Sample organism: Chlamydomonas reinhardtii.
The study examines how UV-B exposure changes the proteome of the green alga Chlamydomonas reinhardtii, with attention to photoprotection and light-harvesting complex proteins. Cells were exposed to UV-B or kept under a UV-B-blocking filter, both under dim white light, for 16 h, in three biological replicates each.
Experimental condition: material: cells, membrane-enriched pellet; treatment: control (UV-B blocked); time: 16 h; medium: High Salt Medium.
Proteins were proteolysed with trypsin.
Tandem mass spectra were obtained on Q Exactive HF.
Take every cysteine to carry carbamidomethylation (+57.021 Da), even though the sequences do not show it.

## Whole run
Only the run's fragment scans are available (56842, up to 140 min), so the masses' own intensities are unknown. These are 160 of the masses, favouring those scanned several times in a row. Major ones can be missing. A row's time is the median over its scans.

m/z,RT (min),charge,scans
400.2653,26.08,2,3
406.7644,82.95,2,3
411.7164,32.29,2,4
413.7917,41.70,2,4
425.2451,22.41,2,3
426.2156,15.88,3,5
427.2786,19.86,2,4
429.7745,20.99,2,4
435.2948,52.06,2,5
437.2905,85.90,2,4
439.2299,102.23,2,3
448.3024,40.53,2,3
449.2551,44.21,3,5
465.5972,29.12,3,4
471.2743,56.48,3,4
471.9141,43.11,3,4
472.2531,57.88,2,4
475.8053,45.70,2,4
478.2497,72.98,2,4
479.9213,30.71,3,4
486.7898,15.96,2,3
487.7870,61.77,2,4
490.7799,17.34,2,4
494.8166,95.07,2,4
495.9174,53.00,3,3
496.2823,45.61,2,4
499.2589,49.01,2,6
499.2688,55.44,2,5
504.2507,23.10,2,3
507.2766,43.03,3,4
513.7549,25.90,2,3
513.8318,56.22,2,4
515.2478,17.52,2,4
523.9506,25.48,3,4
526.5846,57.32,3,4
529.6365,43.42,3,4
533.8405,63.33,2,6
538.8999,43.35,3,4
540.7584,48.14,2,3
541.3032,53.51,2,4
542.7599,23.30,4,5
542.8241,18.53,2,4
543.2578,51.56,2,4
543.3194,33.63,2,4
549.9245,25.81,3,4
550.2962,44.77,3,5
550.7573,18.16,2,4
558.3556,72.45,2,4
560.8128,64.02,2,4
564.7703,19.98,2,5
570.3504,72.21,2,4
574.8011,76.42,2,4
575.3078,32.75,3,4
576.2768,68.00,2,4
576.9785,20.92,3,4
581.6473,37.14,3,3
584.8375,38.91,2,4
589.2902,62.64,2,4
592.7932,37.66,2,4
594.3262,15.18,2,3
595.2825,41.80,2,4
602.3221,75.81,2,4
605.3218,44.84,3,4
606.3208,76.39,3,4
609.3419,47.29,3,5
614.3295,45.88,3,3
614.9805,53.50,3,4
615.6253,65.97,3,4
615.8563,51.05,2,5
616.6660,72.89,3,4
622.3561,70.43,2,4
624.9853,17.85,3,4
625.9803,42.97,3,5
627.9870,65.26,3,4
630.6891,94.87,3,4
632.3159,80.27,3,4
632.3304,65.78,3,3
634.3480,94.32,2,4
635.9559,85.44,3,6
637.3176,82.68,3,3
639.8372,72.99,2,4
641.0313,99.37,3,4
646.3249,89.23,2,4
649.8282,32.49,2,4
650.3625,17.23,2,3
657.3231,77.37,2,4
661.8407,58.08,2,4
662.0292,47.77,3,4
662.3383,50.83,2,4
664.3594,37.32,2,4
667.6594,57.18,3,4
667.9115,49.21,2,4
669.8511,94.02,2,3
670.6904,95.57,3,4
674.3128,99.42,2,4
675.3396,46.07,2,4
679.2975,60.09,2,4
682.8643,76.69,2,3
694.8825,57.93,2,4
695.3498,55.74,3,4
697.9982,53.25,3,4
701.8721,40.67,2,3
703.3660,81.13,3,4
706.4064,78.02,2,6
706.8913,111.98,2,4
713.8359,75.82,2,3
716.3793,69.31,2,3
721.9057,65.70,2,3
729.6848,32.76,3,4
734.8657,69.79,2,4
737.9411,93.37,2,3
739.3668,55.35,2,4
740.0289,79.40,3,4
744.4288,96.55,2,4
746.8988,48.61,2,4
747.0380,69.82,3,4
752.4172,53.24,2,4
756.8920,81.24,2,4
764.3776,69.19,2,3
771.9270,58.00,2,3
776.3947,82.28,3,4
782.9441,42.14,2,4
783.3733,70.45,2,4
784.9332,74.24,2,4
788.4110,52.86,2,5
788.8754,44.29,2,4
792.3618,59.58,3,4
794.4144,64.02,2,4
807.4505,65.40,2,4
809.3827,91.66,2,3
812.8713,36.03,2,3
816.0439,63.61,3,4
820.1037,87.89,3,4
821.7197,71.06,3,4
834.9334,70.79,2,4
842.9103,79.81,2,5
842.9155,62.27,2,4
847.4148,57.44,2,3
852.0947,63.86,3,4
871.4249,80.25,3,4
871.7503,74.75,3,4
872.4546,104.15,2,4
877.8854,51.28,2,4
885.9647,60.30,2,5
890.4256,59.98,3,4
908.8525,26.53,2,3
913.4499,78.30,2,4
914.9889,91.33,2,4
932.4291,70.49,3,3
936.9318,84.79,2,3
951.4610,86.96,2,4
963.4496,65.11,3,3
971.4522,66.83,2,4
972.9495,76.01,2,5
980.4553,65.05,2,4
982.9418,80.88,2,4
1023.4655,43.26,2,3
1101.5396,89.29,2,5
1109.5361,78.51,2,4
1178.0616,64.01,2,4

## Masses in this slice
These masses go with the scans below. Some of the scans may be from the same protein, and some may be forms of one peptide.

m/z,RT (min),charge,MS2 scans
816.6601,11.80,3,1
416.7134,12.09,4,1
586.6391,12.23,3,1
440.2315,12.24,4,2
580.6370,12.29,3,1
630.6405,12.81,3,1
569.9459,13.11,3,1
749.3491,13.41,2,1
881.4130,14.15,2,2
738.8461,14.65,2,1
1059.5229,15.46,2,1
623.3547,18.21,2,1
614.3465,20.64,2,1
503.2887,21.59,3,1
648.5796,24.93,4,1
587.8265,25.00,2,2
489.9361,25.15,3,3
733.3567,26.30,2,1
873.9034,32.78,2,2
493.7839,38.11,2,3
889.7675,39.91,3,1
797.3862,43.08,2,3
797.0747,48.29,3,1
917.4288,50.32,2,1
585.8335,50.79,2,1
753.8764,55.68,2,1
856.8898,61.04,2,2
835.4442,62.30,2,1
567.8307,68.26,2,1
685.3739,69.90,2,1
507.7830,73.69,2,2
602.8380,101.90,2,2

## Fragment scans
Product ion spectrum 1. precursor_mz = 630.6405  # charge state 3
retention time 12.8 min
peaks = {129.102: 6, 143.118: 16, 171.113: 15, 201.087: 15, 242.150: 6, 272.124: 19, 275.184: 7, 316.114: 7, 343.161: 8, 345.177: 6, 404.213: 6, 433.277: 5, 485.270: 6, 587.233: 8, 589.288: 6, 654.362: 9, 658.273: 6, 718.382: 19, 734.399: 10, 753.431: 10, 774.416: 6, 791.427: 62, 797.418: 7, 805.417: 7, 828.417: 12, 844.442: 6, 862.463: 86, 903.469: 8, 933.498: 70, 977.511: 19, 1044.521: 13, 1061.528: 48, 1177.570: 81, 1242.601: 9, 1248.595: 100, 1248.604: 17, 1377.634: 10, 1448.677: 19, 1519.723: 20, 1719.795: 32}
Matched peaks: y_4 433.277, y_7 734.399, y_8 791.427, y_9 862.463, y_10 933.498, y_12 1177.570, y_12^2 589.288, y_13 1248.604, y_15 1448.677, y_16 1519.723, y_18 1719.795, b_2 171.113, b_3 242.150, y_1-H2O 129.102, y_11-H2O 1044.521, a_2 143.118, int(AE) 201.087, int(AEA) 272.124, int(EAD) 316.114, int(AEAA) 343.161
Rank 1: AVAEAAEADEAAGTAEASKK [99%]

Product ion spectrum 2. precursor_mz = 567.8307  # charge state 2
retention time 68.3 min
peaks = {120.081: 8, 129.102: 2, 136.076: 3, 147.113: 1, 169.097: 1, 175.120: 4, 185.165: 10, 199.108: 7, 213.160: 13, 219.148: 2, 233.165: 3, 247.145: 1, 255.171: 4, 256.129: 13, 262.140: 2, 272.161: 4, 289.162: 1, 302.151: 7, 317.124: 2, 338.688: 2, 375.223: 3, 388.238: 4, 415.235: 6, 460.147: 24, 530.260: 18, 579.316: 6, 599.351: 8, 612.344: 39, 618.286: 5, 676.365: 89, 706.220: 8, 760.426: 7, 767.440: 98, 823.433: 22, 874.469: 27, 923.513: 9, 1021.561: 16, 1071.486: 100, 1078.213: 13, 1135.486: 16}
Matched peaks: y_1 147.113, y_2 262.140, y_3 375.223, y_5 579.316, y_6 676.365, y_6^2 338.688, y_7 823.433, y_9 1021.561, b_2 213.160, b_7 760.426, y_1-H2O 129.102, a_2 185.165, int(FPG) 302.151, int(PGFI) 415.235, int(PGFID) 530.260, imm. F 120.081
Rank 1: IVVFPGFIDK [99%]

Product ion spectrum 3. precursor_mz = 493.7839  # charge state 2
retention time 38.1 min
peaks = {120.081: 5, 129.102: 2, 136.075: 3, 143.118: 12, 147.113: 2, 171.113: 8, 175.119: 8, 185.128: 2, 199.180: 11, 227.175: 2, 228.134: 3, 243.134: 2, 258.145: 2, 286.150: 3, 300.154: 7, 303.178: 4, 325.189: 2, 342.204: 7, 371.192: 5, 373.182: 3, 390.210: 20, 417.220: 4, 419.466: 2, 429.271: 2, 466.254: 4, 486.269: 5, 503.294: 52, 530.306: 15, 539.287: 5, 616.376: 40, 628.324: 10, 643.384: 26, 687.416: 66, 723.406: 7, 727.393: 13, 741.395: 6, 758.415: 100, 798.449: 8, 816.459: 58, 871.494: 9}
Matched peaks: y_1 175.119, y_2 303.178, y_3 390.210, y_4 503.294, y_5 616.376, y_6 687.416, y_7 816.459, b_2 171.113, b_3 300.154, b_4 371.192, y_2-NH3 286.150, y_3-NH3 373.182, y_4-NH3 486.269, y_7-H2O 798.449, a_2 143.118, int(AI) 185.128, int(LE) 243.134
Rank 1: GLEAILSQR [99%]
Probably co-isolated: LIDLINAGR (2+), giving b_2 227.175, b_3 342.204, y_4 417.220, y_5 530.306, y_6 643.384, y_7 758.415, y_8 871.494

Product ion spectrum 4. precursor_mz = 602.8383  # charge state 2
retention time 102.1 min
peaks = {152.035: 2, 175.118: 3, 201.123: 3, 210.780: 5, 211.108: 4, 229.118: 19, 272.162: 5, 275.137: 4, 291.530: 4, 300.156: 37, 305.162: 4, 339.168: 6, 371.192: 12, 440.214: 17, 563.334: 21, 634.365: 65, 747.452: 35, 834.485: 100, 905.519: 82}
Matched peaks: y_1 175.118, y_5 563.334, y_6 634.365, y_7 747.452, y_8 834.485, y_9 905.519, b_2 229.118, b_3 300.156, b_4 371.192, y_2-NH3 305.162, b_2-H2O 211.108, b_5-H2O 440.214, a_2 201.123, a_3 272.162
Rank 1: [Formyl]-TVAASLAAGLFR [90%]

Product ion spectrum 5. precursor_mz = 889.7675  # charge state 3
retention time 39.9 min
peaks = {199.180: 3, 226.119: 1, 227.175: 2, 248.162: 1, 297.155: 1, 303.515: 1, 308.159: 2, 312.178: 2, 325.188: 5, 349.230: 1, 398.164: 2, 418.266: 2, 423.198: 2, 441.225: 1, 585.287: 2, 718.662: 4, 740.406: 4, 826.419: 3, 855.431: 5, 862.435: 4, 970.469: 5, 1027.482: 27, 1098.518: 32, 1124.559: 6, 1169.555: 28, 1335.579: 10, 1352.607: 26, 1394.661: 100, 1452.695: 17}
Matched peaks: y_2 312.178, y_3 441.225, y_6 740.406, y_7 855.431, y_8 970.469, y_9 1027.482, y_10 1098.518, y_11 1169.555, y_13 1394.661, b_2 227.175, a_2 199.180, int(PQ) 226.119, int(PQA) 297.155, int(NADP) 398.164
Rank 1: LLSSSVESGLNADPQAAGDDSVLEHR [90%]

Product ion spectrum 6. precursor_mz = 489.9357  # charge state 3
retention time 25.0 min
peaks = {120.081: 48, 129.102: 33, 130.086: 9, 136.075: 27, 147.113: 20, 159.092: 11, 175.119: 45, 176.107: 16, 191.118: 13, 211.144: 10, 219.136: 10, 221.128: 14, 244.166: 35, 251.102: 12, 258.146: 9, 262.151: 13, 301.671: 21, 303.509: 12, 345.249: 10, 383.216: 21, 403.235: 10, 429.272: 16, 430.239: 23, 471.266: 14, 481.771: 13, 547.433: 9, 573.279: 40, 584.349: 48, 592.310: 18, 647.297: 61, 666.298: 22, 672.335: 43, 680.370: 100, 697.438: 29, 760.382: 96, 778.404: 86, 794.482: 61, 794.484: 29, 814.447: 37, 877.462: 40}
Matched peaks: nothing assigned
Rank 1: unknown

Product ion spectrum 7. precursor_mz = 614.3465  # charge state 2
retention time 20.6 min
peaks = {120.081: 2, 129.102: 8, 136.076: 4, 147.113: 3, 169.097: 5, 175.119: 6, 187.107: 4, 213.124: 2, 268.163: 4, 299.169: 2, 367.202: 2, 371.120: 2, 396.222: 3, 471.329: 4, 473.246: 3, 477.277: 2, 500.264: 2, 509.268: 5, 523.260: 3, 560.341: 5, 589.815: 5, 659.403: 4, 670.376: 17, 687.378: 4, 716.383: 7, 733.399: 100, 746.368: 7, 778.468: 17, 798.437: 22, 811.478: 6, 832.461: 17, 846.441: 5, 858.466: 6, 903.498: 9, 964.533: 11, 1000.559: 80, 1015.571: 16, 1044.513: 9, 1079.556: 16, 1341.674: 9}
Matched peaks: y_1 175.119, y_5 523.260, y_7 733.399, y_7^2 367.202, y_8 832.461, y_9 903.498, y_10 1000.559, b_4 396.222, y_7-NH3 716.383, b_5-H2O 477.277, int(PA) 169.097, int(PAV) 268.163, int(IGGA) 299.169, imm. Y 136.076
Rank 1: [Formyl]-AKPAVPIGGAYR [85%]

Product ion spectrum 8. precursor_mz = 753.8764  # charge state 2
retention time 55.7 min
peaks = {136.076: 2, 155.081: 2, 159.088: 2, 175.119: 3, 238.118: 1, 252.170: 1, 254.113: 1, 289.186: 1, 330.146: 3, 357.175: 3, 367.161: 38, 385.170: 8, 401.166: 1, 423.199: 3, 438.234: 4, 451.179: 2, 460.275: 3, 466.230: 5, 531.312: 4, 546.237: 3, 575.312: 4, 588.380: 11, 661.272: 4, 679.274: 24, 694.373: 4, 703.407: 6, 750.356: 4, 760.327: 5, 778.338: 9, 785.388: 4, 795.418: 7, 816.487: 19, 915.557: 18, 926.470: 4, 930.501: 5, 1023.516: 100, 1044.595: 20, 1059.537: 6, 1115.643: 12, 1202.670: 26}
Matched peaks: y_4 460.275, y_5 531.312, y_6 694.373, y_7 795.418, y_8 926.470, y_9 1023.516, b_4 385.170, b_4-H2O 367.161, b_5-H2O 466.230, a_4 357.175, int(PMT) 330.146, int(TYAD) 451.179, int(PMTYAD) 679.274, imm. Y 136.076
Rank 1: [Gln->pyro-Glu]-QTATVPMTYADVVK [99%]

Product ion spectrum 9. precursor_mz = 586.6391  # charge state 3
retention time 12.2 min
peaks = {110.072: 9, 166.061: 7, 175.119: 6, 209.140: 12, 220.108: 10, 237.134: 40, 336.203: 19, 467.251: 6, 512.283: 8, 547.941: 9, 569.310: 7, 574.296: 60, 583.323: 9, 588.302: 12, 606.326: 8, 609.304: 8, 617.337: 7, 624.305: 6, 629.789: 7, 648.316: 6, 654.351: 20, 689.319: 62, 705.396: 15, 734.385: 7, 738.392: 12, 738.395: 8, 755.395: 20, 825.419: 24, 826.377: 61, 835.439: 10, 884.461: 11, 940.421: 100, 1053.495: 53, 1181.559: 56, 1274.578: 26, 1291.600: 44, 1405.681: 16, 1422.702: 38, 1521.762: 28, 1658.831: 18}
Matched peaks: y_1 175.119, y_5 574.296, y_6 689.319, y_7 826.377, y_8 940.421, y_9 1053.495, y_10 1181.559, y_12 1422.702, y_13 1521.762, y_14 1658.831, b_2 237.134, b_3 336.203, b_6 705.396, y_11-H2O 1291.600, y_12-NH3 1405.681, a_2 209.140, imm. H 110.072
Rank 1: VHVIQQINHDGEVNR [99%]

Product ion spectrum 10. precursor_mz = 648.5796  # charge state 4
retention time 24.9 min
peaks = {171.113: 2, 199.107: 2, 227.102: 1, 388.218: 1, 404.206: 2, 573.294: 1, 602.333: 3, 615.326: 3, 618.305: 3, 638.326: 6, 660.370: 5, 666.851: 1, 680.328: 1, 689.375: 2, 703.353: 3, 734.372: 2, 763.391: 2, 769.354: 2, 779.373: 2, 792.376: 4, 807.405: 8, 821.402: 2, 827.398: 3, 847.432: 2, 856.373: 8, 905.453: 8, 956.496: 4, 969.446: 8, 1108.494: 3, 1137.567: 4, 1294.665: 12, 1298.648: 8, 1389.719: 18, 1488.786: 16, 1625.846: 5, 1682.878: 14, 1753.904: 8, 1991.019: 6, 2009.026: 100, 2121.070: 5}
Matched peaks: y_7 615.326, y_12^2 602.333, y_13^2 666.851, y_14 1389.719, y_15 1488.786, y_16 1625.846, y_17 1682.878, y_18 1753.904, y_20^2 956.496, y_21 2009.026, b_7 680.328, y_21-H2O 1991.019, int(TP-CO) 171.113, int(TP) 199.107, int(PE) 227.102
Rank 1: GTPTPEPGTAGHVGELAFTRPGGGATR [90%]

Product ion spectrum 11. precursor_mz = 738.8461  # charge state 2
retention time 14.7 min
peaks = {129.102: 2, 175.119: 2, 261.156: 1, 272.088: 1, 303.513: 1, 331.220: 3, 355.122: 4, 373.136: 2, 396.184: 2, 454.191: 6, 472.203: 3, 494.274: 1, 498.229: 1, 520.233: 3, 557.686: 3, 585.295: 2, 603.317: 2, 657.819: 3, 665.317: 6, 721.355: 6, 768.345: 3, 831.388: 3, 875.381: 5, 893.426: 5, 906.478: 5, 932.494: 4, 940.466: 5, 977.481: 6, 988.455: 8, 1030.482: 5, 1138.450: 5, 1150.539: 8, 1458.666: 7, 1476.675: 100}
Matched peaks: y_1 175.119, y_2 331.220, y_11^2 603.317, b_2 272.088, b_3 373.136, b_4 472.203, b_5 585.295, y_8-NH3 875.381, y_9-NH3 988.455, b_3-H2O 355.122, b_4-H2O 454.191
Rank 1: [Formyl]-NETVLASCGADRR [85%]

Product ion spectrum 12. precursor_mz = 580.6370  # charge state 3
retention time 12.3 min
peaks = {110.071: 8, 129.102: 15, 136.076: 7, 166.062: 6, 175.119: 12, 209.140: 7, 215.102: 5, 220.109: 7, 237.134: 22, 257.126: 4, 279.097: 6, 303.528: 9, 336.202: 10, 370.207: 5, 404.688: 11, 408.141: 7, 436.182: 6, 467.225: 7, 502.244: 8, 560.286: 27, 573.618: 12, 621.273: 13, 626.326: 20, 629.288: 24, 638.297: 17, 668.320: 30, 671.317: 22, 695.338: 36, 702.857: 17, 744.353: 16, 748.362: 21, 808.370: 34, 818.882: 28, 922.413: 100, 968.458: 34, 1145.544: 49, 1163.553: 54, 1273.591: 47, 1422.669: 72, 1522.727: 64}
Against scan 9, the neutral mass is about 18.01 Da lighter. Recurring here: scan 9's b_2, b_3 and y_1. Moved by the same mass: that scan's y_6 to 671.317, y_7 to 808.370, y_8 to 922.413, y_10 to 1163.553.
Matched peaks: y_1 175.119, y_6 671.317, y_7 808.370, y_7^2 404.688, y_8 922.413, y_10 1163.553, y_12^2 702.857, b_2 237.134, b_3 336.202, y_10-H2O 1145.544, y_11-H2O 1273.591, b_12-NH3^2 668.320, a_2 209.140, int(QQ) 257.126, int(IQQ) 370.207, imm. H 110.071
Rank 1: VHVIQQINHD[Dehydrated]GEVNR [70%]; VHVIQQINHDGE[Dehydrated]VNR [15%]

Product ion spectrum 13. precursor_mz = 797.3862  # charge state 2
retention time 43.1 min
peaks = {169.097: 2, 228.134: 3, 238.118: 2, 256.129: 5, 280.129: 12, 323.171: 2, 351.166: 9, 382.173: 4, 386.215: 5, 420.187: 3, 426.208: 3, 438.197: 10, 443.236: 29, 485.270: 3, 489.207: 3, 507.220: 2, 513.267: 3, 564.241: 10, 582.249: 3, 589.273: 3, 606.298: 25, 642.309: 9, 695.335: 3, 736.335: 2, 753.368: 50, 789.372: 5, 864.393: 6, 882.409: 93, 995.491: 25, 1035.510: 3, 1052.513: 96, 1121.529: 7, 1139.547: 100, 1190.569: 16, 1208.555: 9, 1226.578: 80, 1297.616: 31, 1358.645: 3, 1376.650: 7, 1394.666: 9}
Matched peaks: y_3 386.215, y_4 443.236, y_5 606.298, y_6 753.368, y_7 882.409, y_8 995.491, y_9 1052.513, y_10 1139.547, y_11 1226.578, y_12 1297.616, y_13 1394.666, b_12 1208.555, y_4-NH3 426.208, y_5-NH3 589.273, y_6-NH3 736.335, y_7-H2O 864.393, y_10-H2O 1121.529, y_13-H2O 1376.650, b_3-NH3 280.129, b_4-NH3 351.166, b_5-NH3 438.197, b_7-NH3 582.249, b_8-NH3 695.335, int(AP) 169.097, int(PAS-H2O) 238.118, int(PAS) 256.129, int(PASSGI) 513.267
Rank 1: QAPASSGIEFYGPNR [99%]

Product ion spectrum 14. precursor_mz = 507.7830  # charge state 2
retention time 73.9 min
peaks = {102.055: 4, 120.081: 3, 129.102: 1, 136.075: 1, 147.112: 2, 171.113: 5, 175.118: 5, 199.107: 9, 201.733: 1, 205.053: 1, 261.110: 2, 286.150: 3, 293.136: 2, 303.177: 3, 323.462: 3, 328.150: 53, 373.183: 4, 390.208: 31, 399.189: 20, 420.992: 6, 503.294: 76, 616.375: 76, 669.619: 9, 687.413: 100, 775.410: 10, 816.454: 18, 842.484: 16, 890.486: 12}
Relative to scan 3, the neutral mass is about 28.00 Da heavier. Shared peaks include that scan's y_1, y_2, y_3, y_4, y_5, y_6 and y_7. Shifted by that mass: scan 3's b_2 to 199.107, b_3 to 328.150, b_4 to 399.189.
Matched peaks: y_1 175.118, y_2 303.177, y_3 390.208, y_4 503.294, y_5 616.375, y_6 687.413, y_7 816.454, b_2 199.107, b_3 328.150, b_4 399.189, y_2-NH3 286.150, y_3-NH3 373.183, a_2 171.113, imm. E 102.055
Rank 1: [Formyl]-GLEAILSQR [90%]

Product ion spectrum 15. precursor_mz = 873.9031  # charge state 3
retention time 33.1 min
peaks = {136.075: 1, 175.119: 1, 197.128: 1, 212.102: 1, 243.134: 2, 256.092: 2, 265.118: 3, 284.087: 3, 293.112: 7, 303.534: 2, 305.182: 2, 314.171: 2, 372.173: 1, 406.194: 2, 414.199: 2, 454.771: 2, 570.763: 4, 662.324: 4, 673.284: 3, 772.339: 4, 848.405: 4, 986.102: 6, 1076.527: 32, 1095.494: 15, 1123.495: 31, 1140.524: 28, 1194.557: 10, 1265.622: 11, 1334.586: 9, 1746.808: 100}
Matched peaks: nothing assigned
Rank 1: no confident match

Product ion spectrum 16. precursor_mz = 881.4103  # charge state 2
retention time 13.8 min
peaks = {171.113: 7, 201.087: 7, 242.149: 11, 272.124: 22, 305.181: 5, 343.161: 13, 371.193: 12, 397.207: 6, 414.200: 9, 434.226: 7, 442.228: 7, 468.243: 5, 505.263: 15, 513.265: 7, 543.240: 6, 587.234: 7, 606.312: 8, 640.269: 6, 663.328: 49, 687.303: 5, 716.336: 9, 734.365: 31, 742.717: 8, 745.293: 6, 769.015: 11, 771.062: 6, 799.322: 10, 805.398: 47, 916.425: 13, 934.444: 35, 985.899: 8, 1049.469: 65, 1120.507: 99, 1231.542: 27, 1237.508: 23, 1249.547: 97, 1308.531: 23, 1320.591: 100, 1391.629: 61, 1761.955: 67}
Compared with scan 1, this peptide measures about 128.09 Da lighter. The peaks in common include that scan's b_2 and b_3. Moved by the same mass: that scan's y_4 to 305.181 (y_3 here), y_7 to 606.312 (y_6 here), y_8 to 663.328 (y_7 here), y_9 to 734.365 (y_8 here), y_10 to 805.398 (y_9 here).
Matched peaks: y_3 305.181, y_4 434.226, y_5 505.263, y_6 606.312, y_7 663.328, y_8 734.365, y_9 805.398, y_10 934.444, y_11 1049.469, y_12 1120.507, y_13 1249.547, y_14 1320.591, y_15 1391.629, b_2 171.113, b_3 242.149, b_4 371.193, b_5 442.228, b_6 513.265, y_10-H2O 916.425, y_13-H2O 1231.542, y_15-H2O^2 687.303, int(AE) 201.087, int(AEA) 272.124, int(AEAA) 343.161
Rank 1: AVAEAAEADEAAGTAEASK [99%]

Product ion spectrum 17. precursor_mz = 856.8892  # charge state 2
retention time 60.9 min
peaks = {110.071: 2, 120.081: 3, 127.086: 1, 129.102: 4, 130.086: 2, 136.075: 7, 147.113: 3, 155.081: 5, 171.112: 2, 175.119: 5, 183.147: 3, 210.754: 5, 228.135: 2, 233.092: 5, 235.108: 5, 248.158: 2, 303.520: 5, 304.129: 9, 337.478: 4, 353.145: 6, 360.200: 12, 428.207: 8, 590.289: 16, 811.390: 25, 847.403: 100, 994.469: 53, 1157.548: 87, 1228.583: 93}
Matched peaks: y_1 175.119, y_3 360.200, y_7 847.403, y_8 994.469, y_9 1157.548, y_10 1228.583, b_2-H2O 233.092, b_3-H2O 304.129, int(AY) 235.108, imm. F 120.081, imm. Y 136.075
Rank 1: YSAYAYFPFQDQGR [90%]

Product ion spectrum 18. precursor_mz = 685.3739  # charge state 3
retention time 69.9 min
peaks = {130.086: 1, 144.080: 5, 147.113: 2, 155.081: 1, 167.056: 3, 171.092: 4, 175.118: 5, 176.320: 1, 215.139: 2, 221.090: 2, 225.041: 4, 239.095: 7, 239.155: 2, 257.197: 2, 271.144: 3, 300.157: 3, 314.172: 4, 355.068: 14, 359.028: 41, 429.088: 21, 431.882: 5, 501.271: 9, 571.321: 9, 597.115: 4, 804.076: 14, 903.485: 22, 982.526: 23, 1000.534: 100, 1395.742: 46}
Matched peaks: nothing assigned
Rank 1: unknown

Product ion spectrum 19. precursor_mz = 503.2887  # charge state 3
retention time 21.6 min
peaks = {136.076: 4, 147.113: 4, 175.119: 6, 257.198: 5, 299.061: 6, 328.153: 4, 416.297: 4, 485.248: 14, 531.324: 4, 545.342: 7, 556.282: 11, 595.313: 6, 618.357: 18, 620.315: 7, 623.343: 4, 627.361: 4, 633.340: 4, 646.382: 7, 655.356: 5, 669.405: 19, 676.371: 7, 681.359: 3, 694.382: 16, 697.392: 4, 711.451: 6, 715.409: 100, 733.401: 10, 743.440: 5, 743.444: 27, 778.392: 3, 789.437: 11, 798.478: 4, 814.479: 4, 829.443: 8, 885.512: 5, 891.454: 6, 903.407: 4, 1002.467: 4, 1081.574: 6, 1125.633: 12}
Matched peaks: y_1 175.119, y_3 416.297, y_4 531.324, y_5 618.357, y_6 715.409, y_7 814.479, y_8 885.512, b_6 623.343, b_7 694.382, y_6-H2O 697.392, b_7-H2O 676.371, int(PET) 328.153, int(PETPVA) 595.313
Rank 1: VPETPVAVPSDLKR [99%]

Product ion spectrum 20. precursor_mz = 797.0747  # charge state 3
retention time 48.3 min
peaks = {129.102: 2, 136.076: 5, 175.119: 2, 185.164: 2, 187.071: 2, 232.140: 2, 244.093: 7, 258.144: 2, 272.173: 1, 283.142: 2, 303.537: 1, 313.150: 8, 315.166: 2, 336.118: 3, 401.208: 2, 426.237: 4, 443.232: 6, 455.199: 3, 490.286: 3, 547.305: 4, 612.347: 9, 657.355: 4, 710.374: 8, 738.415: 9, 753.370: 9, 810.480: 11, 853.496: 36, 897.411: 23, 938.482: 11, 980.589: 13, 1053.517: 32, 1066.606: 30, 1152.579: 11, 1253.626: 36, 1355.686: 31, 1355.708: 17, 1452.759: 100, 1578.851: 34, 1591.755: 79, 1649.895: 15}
Matched peaks: y_5 612.347, y_7 810.480, y_9 980.589, y_15 1578.851, y_16 1649.895, b_3 336.118, y_1-H2O 129.102, imm. Y 136.076
Rank 1: GDYFASVAPTGNTQAVVVHQLSK [90%]

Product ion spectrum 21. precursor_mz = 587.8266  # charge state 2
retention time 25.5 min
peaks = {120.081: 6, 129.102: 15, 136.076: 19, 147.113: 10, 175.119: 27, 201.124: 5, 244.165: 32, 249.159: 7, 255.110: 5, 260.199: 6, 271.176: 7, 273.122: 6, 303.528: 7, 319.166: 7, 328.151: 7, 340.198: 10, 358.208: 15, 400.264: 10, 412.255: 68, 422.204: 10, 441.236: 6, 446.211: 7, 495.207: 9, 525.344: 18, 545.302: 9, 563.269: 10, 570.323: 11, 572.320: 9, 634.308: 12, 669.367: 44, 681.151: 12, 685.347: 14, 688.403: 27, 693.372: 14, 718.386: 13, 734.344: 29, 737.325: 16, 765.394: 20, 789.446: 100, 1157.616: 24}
Matched peaks: y_1 147.113, y_2 244.165, y_4 412.255, y_5 525.344, y_6 688.403, y_7 789.446, b_4 273.122, y_1-H2O 129.102, b_4-H2O 255.110, imm. Y 136.076
Rank 1: AGSGLTYIPAPK [99%]

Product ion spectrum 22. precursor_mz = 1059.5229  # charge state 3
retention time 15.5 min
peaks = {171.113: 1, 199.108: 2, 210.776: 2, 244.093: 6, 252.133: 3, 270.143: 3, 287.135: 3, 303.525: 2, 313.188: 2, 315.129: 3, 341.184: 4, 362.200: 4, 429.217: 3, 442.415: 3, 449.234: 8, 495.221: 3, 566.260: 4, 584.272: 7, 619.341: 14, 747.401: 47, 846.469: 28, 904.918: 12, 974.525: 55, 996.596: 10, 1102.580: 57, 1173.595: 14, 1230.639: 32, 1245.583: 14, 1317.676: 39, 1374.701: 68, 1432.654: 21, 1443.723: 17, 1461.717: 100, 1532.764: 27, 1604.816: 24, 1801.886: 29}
Matched peaks: nothing assigned
Rank 1: no reliable match
Seems to contain ions of: ADGAPTAASGSGAGAGAVGAGLSGGTK (2+), giving b_3 244.093, b_4 315.129, y_4 362.200, y_5 449.234, y_7 619.341, y_9 747.401, y_10 846.469, y_12 974.525, y_14 1102.580, y_16 1230.639, y_17 1317.676, y_18 1374.701, y_20 1532.764

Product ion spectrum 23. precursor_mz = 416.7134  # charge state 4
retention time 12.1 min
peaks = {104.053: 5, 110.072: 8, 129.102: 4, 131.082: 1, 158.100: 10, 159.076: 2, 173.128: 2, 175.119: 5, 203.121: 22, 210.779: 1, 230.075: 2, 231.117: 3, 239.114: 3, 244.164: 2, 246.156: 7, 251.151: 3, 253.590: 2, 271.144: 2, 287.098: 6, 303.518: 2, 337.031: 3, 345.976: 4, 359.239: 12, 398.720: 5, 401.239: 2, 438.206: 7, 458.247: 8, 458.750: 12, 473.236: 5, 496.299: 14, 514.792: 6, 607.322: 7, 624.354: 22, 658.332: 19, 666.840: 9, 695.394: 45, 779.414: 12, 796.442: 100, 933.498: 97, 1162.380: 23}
Matched peaks: y_1 175.119, y_2 246.156, y_3 359.239, y_4 496.299, y_5 624.354, y_6 695.394, y_7 796.442, y_7^2 398.720, y_8 933.498, y_12^2 666.840, b_2 231.117, y_7-NH3 779.414, y_8-H2O^2 458.247, y_9-H2O^2 514.792, y_12-NH3^2 658.332, a_2 203.121, int(TG-CO) 131.082, int(TG) 159.076, int(DN) 230.075, int(HT) 239.114, int(IH) 251.151, int(GDN) 287.098, int(HTAQ) 438.206, imm. M 104.053, imm. H 110.072
Rank 1: MVTGDNIHTAQHIAR [99%]

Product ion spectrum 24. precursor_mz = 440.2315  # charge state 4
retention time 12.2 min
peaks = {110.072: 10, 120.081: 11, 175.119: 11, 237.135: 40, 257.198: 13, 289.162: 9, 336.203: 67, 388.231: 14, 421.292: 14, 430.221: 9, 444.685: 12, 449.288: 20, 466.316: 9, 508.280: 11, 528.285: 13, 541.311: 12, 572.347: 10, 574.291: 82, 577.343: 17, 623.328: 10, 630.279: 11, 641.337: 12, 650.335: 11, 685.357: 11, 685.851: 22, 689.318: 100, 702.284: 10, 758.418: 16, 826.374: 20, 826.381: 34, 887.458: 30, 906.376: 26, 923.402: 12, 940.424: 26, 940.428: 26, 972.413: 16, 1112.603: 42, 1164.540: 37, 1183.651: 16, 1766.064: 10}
The same neutral mass as scan 9, at another charge and at about the same time. The peaks in common include scan 9's b_2, b_3, y_1, y_5, y_6, y_7 and y_8.
Matched peaks: y_1 175.119, y_2 289.162, y_3 388.231, y_5 574.291, y_6 689.318, y_7 826.381, y_8 940.424, b_2 237.135, b_3 336.203, b_4 449.288, b_5 577.343, b_12^2 685.851, y_8-NH3 923.402, y_10-NH3 1164.540, a_4 421.292, imm. H 110.072
Rank 1: VHVIQQINHDGEVNR [99%]

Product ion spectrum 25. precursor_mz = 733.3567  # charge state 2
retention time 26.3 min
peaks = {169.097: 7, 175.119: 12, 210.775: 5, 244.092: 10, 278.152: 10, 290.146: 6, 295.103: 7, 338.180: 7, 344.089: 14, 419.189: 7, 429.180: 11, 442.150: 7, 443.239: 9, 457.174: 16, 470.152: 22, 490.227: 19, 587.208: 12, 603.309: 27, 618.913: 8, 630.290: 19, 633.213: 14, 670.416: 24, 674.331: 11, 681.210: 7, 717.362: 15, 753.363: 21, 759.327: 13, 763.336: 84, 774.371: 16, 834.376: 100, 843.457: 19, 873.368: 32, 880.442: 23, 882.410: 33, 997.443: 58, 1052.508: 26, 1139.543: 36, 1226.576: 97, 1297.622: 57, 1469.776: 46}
Relative to scan 13, this peptide measures about 128.06 Da lighter. Recurring here: scan 13's y_4, y_6, y_7, y_9, y_10, y_11 and y_12.
Matched peaks: y_1 175.119, y_4 443.239, y_6 753.363, y_7 882.410, y_9 1052.508, y_10 1139.543, y_11 1226.576, y_12 1297.622, b_2 169.097
Rank 1: APASSGIEFYGPNR [99%]

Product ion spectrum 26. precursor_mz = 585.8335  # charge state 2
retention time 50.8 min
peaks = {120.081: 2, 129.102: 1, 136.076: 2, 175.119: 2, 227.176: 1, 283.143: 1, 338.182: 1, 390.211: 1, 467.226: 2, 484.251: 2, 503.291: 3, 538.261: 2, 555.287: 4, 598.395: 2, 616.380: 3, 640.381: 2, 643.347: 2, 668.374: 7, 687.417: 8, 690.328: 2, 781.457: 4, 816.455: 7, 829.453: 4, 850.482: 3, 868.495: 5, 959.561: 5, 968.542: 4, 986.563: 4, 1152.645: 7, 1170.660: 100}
Against scan 14, the neutral mass is about 156.10 Da heavier. Shared peaks include that scan's y_1, y_3, y_4, y_5, y_6 and y_7. Shifted by that mass: scan 14's b_3 to 484.251 (b_4 here), b_4 to 555.287 (b_5 here).
Matched peaks: y_1 175.119, y_3 390.211, y_4 503.291, y_5 616.380, y_6 687.417, y_7 816.455, y_9 986.563, b_4 484.251, b_5 555.287, b_6 668.374, b_7 781.457, b_8 868.495, y_9-H2O 968.542, b_3-NH3 338.182, b_4-NH3 467.226, b_5-NH3 538.261, b_8-H2O 850.482, a_6 640.381, precursor 1170.660
Rank 1: [Formyl]-RGLEAILSQR [90%]

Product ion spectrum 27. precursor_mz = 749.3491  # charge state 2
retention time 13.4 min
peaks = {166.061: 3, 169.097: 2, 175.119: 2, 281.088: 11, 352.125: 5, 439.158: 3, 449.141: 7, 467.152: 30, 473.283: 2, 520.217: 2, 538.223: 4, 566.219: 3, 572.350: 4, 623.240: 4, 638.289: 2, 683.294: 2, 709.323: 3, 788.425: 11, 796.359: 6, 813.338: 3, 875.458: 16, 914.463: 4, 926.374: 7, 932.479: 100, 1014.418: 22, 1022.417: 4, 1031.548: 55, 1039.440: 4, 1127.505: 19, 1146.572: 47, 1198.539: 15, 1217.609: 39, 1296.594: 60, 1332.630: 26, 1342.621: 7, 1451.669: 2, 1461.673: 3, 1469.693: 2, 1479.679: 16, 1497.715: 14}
Matched peaks: y_1 175.119, y_4 473.283, y_5 572.350, y_7 788.425, y_8 875.458, y_9 932.479, y_10 1031.548, y_11 1146.572, y_12 1217.609, y_13 1332.630, b_1 166.061, b_2 281.088, b_3 352.125, b_4 467.152, b_5 566.219, b_6 623.240, y_9-H2O 914.463, b_4-H2O 449.141, a_4 439.158, a_5 538.223
Rank 1: [Formyl]-HDADVGSSEVQVAR [90%]

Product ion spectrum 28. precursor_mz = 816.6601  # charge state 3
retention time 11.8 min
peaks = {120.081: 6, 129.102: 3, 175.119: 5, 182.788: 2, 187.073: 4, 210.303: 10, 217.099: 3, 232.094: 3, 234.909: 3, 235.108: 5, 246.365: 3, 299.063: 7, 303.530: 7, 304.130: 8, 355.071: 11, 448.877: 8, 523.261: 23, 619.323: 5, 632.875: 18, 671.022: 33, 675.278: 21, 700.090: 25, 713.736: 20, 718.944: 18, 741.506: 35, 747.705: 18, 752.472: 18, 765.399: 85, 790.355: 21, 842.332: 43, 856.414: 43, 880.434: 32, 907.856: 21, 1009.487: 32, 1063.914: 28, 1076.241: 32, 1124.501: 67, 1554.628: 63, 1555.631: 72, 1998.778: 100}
Matched peaks: y_1 175.119, y_4 523.261, y_7 765.399, y_8 880.434, y_9 1009.487, y_10 1124.501, y_14 1554.628, y_15^2 842.332, y_18 1998.778, y_20^2 1063.914, b_2 235.108, b_2-H2O 217.099, b_3-H2O 304.130, int(GE) 187.073, int(SSG) 232.094, imm. F 120.081, y_14 13C 1555.631
Rank 1: FSSGAGEEEGDEEDEDGGKGYQR [99%]

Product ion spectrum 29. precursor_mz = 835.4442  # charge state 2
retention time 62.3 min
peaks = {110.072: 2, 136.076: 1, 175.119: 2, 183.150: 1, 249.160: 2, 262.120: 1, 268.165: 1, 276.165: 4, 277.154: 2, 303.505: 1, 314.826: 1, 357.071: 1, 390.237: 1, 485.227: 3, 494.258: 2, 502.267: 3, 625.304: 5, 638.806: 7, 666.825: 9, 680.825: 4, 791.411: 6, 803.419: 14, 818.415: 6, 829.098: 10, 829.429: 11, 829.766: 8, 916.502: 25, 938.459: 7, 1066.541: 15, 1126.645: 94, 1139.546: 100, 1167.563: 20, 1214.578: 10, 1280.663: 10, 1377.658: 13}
Matched peaks: y_1 175.119, y_7 791.411, y_8 938.459, y_9 1066.541, y_10 1167.563, y_11 1280.663, b_2 277.154, b_3 390.237, a_2 249.160, imm. Y 136.076
Rank 1: IYILTQFNSTSLNR [90%]

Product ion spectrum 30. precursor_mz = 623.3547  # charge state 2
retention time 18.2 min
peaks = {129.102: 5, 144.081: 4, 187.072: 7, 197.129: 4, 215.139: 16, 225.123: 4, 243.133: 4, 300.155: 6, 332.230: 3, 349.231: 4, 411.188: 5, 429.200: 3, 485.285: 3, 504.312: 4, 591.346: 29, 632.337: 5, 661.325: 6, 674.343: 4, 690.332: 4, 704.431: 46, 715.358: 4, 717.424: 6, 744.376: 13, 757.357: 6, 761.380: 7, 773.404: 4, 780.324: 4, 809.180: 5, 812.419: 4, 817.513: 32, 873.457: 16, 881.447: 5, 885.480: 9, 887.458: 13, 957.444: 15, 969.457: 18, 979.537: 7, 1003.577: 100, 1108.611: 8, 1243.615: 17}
Matched peaks: y_3 332.230, y_5 504.312, y_6 591.346, y_7 704.431, y_8 817.513, y_10 1003.577, b_2 243.133, b_3 300.155, b_4 429.200, y_1-H2O 129.102, b_2-H2O 225.123, b_4-H2O 411.188, a_2 215.139, int(GE) 187.072
Rank 1: EIGEILSTAGKK [99%]

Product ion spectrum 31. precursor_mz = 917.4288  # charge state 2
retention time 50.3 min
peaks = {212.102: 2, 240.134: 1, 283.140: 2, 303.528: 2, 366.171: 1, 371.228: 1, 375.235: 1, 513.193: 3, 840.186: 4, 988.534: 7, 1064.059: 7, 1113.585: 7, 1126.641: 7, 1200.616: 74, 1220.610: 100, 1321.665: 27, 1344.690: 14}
Matched peaks: y_3 375.235, y_10 1220.610, y_11 1321.665, b_5 513.193, int(PN) 212.102, int(PNA) 283.140
Rank 1: DDPNATPIYEVEDISR [60%]

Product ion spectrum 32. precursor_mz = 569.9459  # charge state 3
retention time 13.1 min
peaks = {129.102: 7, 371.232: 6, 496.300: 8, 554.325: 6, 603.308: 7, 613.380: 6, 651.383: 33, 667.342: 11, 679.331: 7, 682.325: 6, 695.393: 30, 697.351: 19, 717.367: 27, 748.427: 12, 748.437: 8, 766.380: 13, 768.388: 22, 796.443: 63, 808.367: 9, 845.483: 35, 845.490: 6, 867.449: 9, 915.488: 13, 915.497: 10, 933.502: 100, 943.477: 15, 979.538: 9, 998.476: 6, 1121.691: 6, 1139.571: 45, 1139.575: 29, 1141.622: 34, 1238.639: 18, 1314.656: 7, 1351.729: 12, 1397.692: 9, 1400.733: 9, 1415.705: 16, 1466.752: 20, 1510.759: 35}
Matched peaks: y_4 496.300, y_6 695.393, y_7 796.443, y_8 933.502, y_13^2 717.367, y_8-H2O 915.488, y_12-H2O 1314.656, y_13-H2O 1415.705
Rank 1: [Formyl]-M[Oxidation]VTGDNIHTAQHIAR [35%]

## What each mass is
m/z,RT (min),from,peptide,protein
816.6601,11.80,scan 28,FSSGAGEEEGDEEDEDGGKGYQR,rRNA-processing protein EFG1 (A0A2K3DB94)
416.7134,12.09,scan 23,MVTGDNIHTAQHIAR,Calcium-transporting ATPase (A0A2K3DDM4)
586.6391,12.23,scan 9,VHVIQQINHDGEVNR,Histone-binding protein RBBP4-like N-terminal domain-containing protein (A8J5R1)
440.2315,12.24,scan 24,VHVIQQINHDGEVNR,Histone-binding protein RBBP4-like N-terminal domain-containing protein (A8J5R1)
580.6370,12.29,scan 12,VHVIQQINHD[Dehydrated]GEVNR (site uncertain),Histone-binding protein RBBP4-like N-terminal domain-containing protein (A8J5R1)
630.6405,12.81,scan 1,AVAEAAEADEAAGTAEASKK,Ribosome biogenesis protein WDR12 homolog (A0A2K3CPH6)
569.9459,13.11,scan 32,[Formyl]-M[Oxidation]VTGDNIHTAQHIAR (only a guess),"Calcium-transporting ATPase (A0A2K3DDM4), if the peptide is right"
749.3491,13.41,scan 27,[Formyl]-HDADVGSSEVQVAR,30S ribosomal protein S15 (A8HWZ8)
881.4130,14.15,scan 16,AVAEAAEADEAAGTAEASK,Ribosome biogenesis protein WDR12 homolog (A0A2K3CPH6)
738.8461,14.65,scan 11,[Formyl]-NETVLASCGADRR,Histone-binding protein RBBP4-like N-terminal domain-containing protein (A8J5R1)
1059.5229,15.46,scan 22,unknown,-
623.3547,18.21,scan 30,EIGEILSTAGKK,Uncharacterized protein (A8JF47)
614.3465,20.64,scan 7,[Formyl]-AKPAVPIGGAYR,Glucose-1-phosphate adenylyltransferase (A0A2K3CZF3)
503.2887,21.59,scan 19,VPETPVAVPSDLKR,Ribosome biogenesis protein WDR12 homolog (A0A2K3CPH6)
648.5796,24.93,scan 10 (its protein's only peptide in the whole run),GTPTPEPGTAGHVGELAFTRPGGGATR,Uncharacterized protein (A0A2K3D7D2) (rests on one peptide)
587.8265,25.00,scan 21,AGSGLTYIPAPK,Ribosome biogenesis protein BOP1 homolog (A0A2K3D8Y8)
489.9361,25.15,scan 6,unknown,-
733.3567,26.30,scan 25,APASSGIEFYGPNR,LhcII-1.3
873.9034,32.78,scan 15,unknown,-
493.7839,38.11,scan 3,GLEAILSQR,30S ribosomal protein S15 (A8HWZ8)
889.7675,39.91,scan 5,LLSSSVESGLNADPQAAGDDSVLEHR,Calcium-transporting ATPase (A0A2K3DDM4)
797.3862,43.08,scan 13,QAPASSGIEFYGPNR,LhcII-1.3
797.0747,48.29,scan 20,GDYFASVAPTGNTQAVVVHQLSK,Ribosome biogenesis protein BOP1 homolog (A0A2K3D8Y8)
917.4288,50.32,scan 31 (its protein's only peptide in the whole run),DDPNATPIYEVEDISR (uncertain),"PUA domain-containing protein (A0A2K3CPA9), if the peptide is right (rests on one peptide)"
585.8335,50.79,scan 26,[Formyl]-RGLEAILSQR,30S ribosomal protein S15 (A8HWZ8)
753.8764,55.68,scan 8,[Gln->pyro-Glu]-QTATVPMTYADVVK,Uncharacterized protein (A8JF47)
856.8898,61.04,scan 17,YSAYAYFPFQDQGR,Mur ligase central domain-containing protein (A0A2K3D404)
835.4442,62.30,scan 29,IYILTQFNSTSLNR,Glucose-1-phosphate adenylyltransferase (A0A2K3CZF3)
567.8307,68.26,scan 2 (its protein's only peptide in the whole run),IVVFPGFIDK,Fe2OG dioxygenase domain-containing protein (A0A2K3D9F8) (rests on one peptide)
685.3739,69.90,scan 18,unknown,-
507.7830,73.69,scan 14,[Formyl]-GLEAILSQR,30S ribosomal protein S15 (A8HWZ8)
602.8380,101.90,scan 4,[Formyl]-TVAASLAAGLFR,Uncharacterized protein (A8JF47)

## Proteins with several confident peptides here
- Scans 1, 16 and 19: 3 peptides of Ribosome biogenesis protein WDR12 homolog (CHLRE_17g710100v5, A0A2K3CPH6). These scans cover residues 21-34 and 238-257 of its 458 residues.
- Scans 3, 14, 26 and 27: 3 peptides of 30S ribosomal protein S15 (CHLRE_06g264300v5, A8HWZ8). These scans cover residues 53-66 and 89-98 of its 141 residues.
- Scans 4, 8 and 30: 3 peptides of Uncharacterized protein (CHLRE_11g467535v5, A8JF47). These scans cover residues 113-124, 216-227 and 332-345 of its 416 residues.
- Scans 5 and 23: 2 peptides of Calcium-transporting ATPase (CHLRE_09g388850v5, A0A2K3DDM4). These scans cover residues 50-75 and 610-624 of its 1168 residues. Scan 32 may belong here too.
- Scans 7 and 29: 2 peptides of Glucose-1-phosphate adenylyltransferase (CHLRE_13g567950v5, A0A2K3CZF3). These scans cover residues 100-111 and 128-141 of its 512 residues.
- Scans 9, 11, 12 and 24: 2 peptides of Histone-binding protein RBBP4-like N-terminal domain-containing protein (CHLRE_12g523200v5, A8J5R1). These scans cover residues 116-130 and 330-342 of its 418 residues.
- Scans 13 and 25: 2 peptides of Chlorophyll a-b binding protein, chloroplastic (LhcII-1.3, Q93WL4). These scans cover residues 31-45 of its 257 residues.
- Scans 20 and 21: 2 peptides of Ribosome biogenesis protein BOP1 homolog (CHLRE_10g417950v5, A0A2K3D8Y8). These scans cover residues 326-337 and 592-614 of its 794 residues.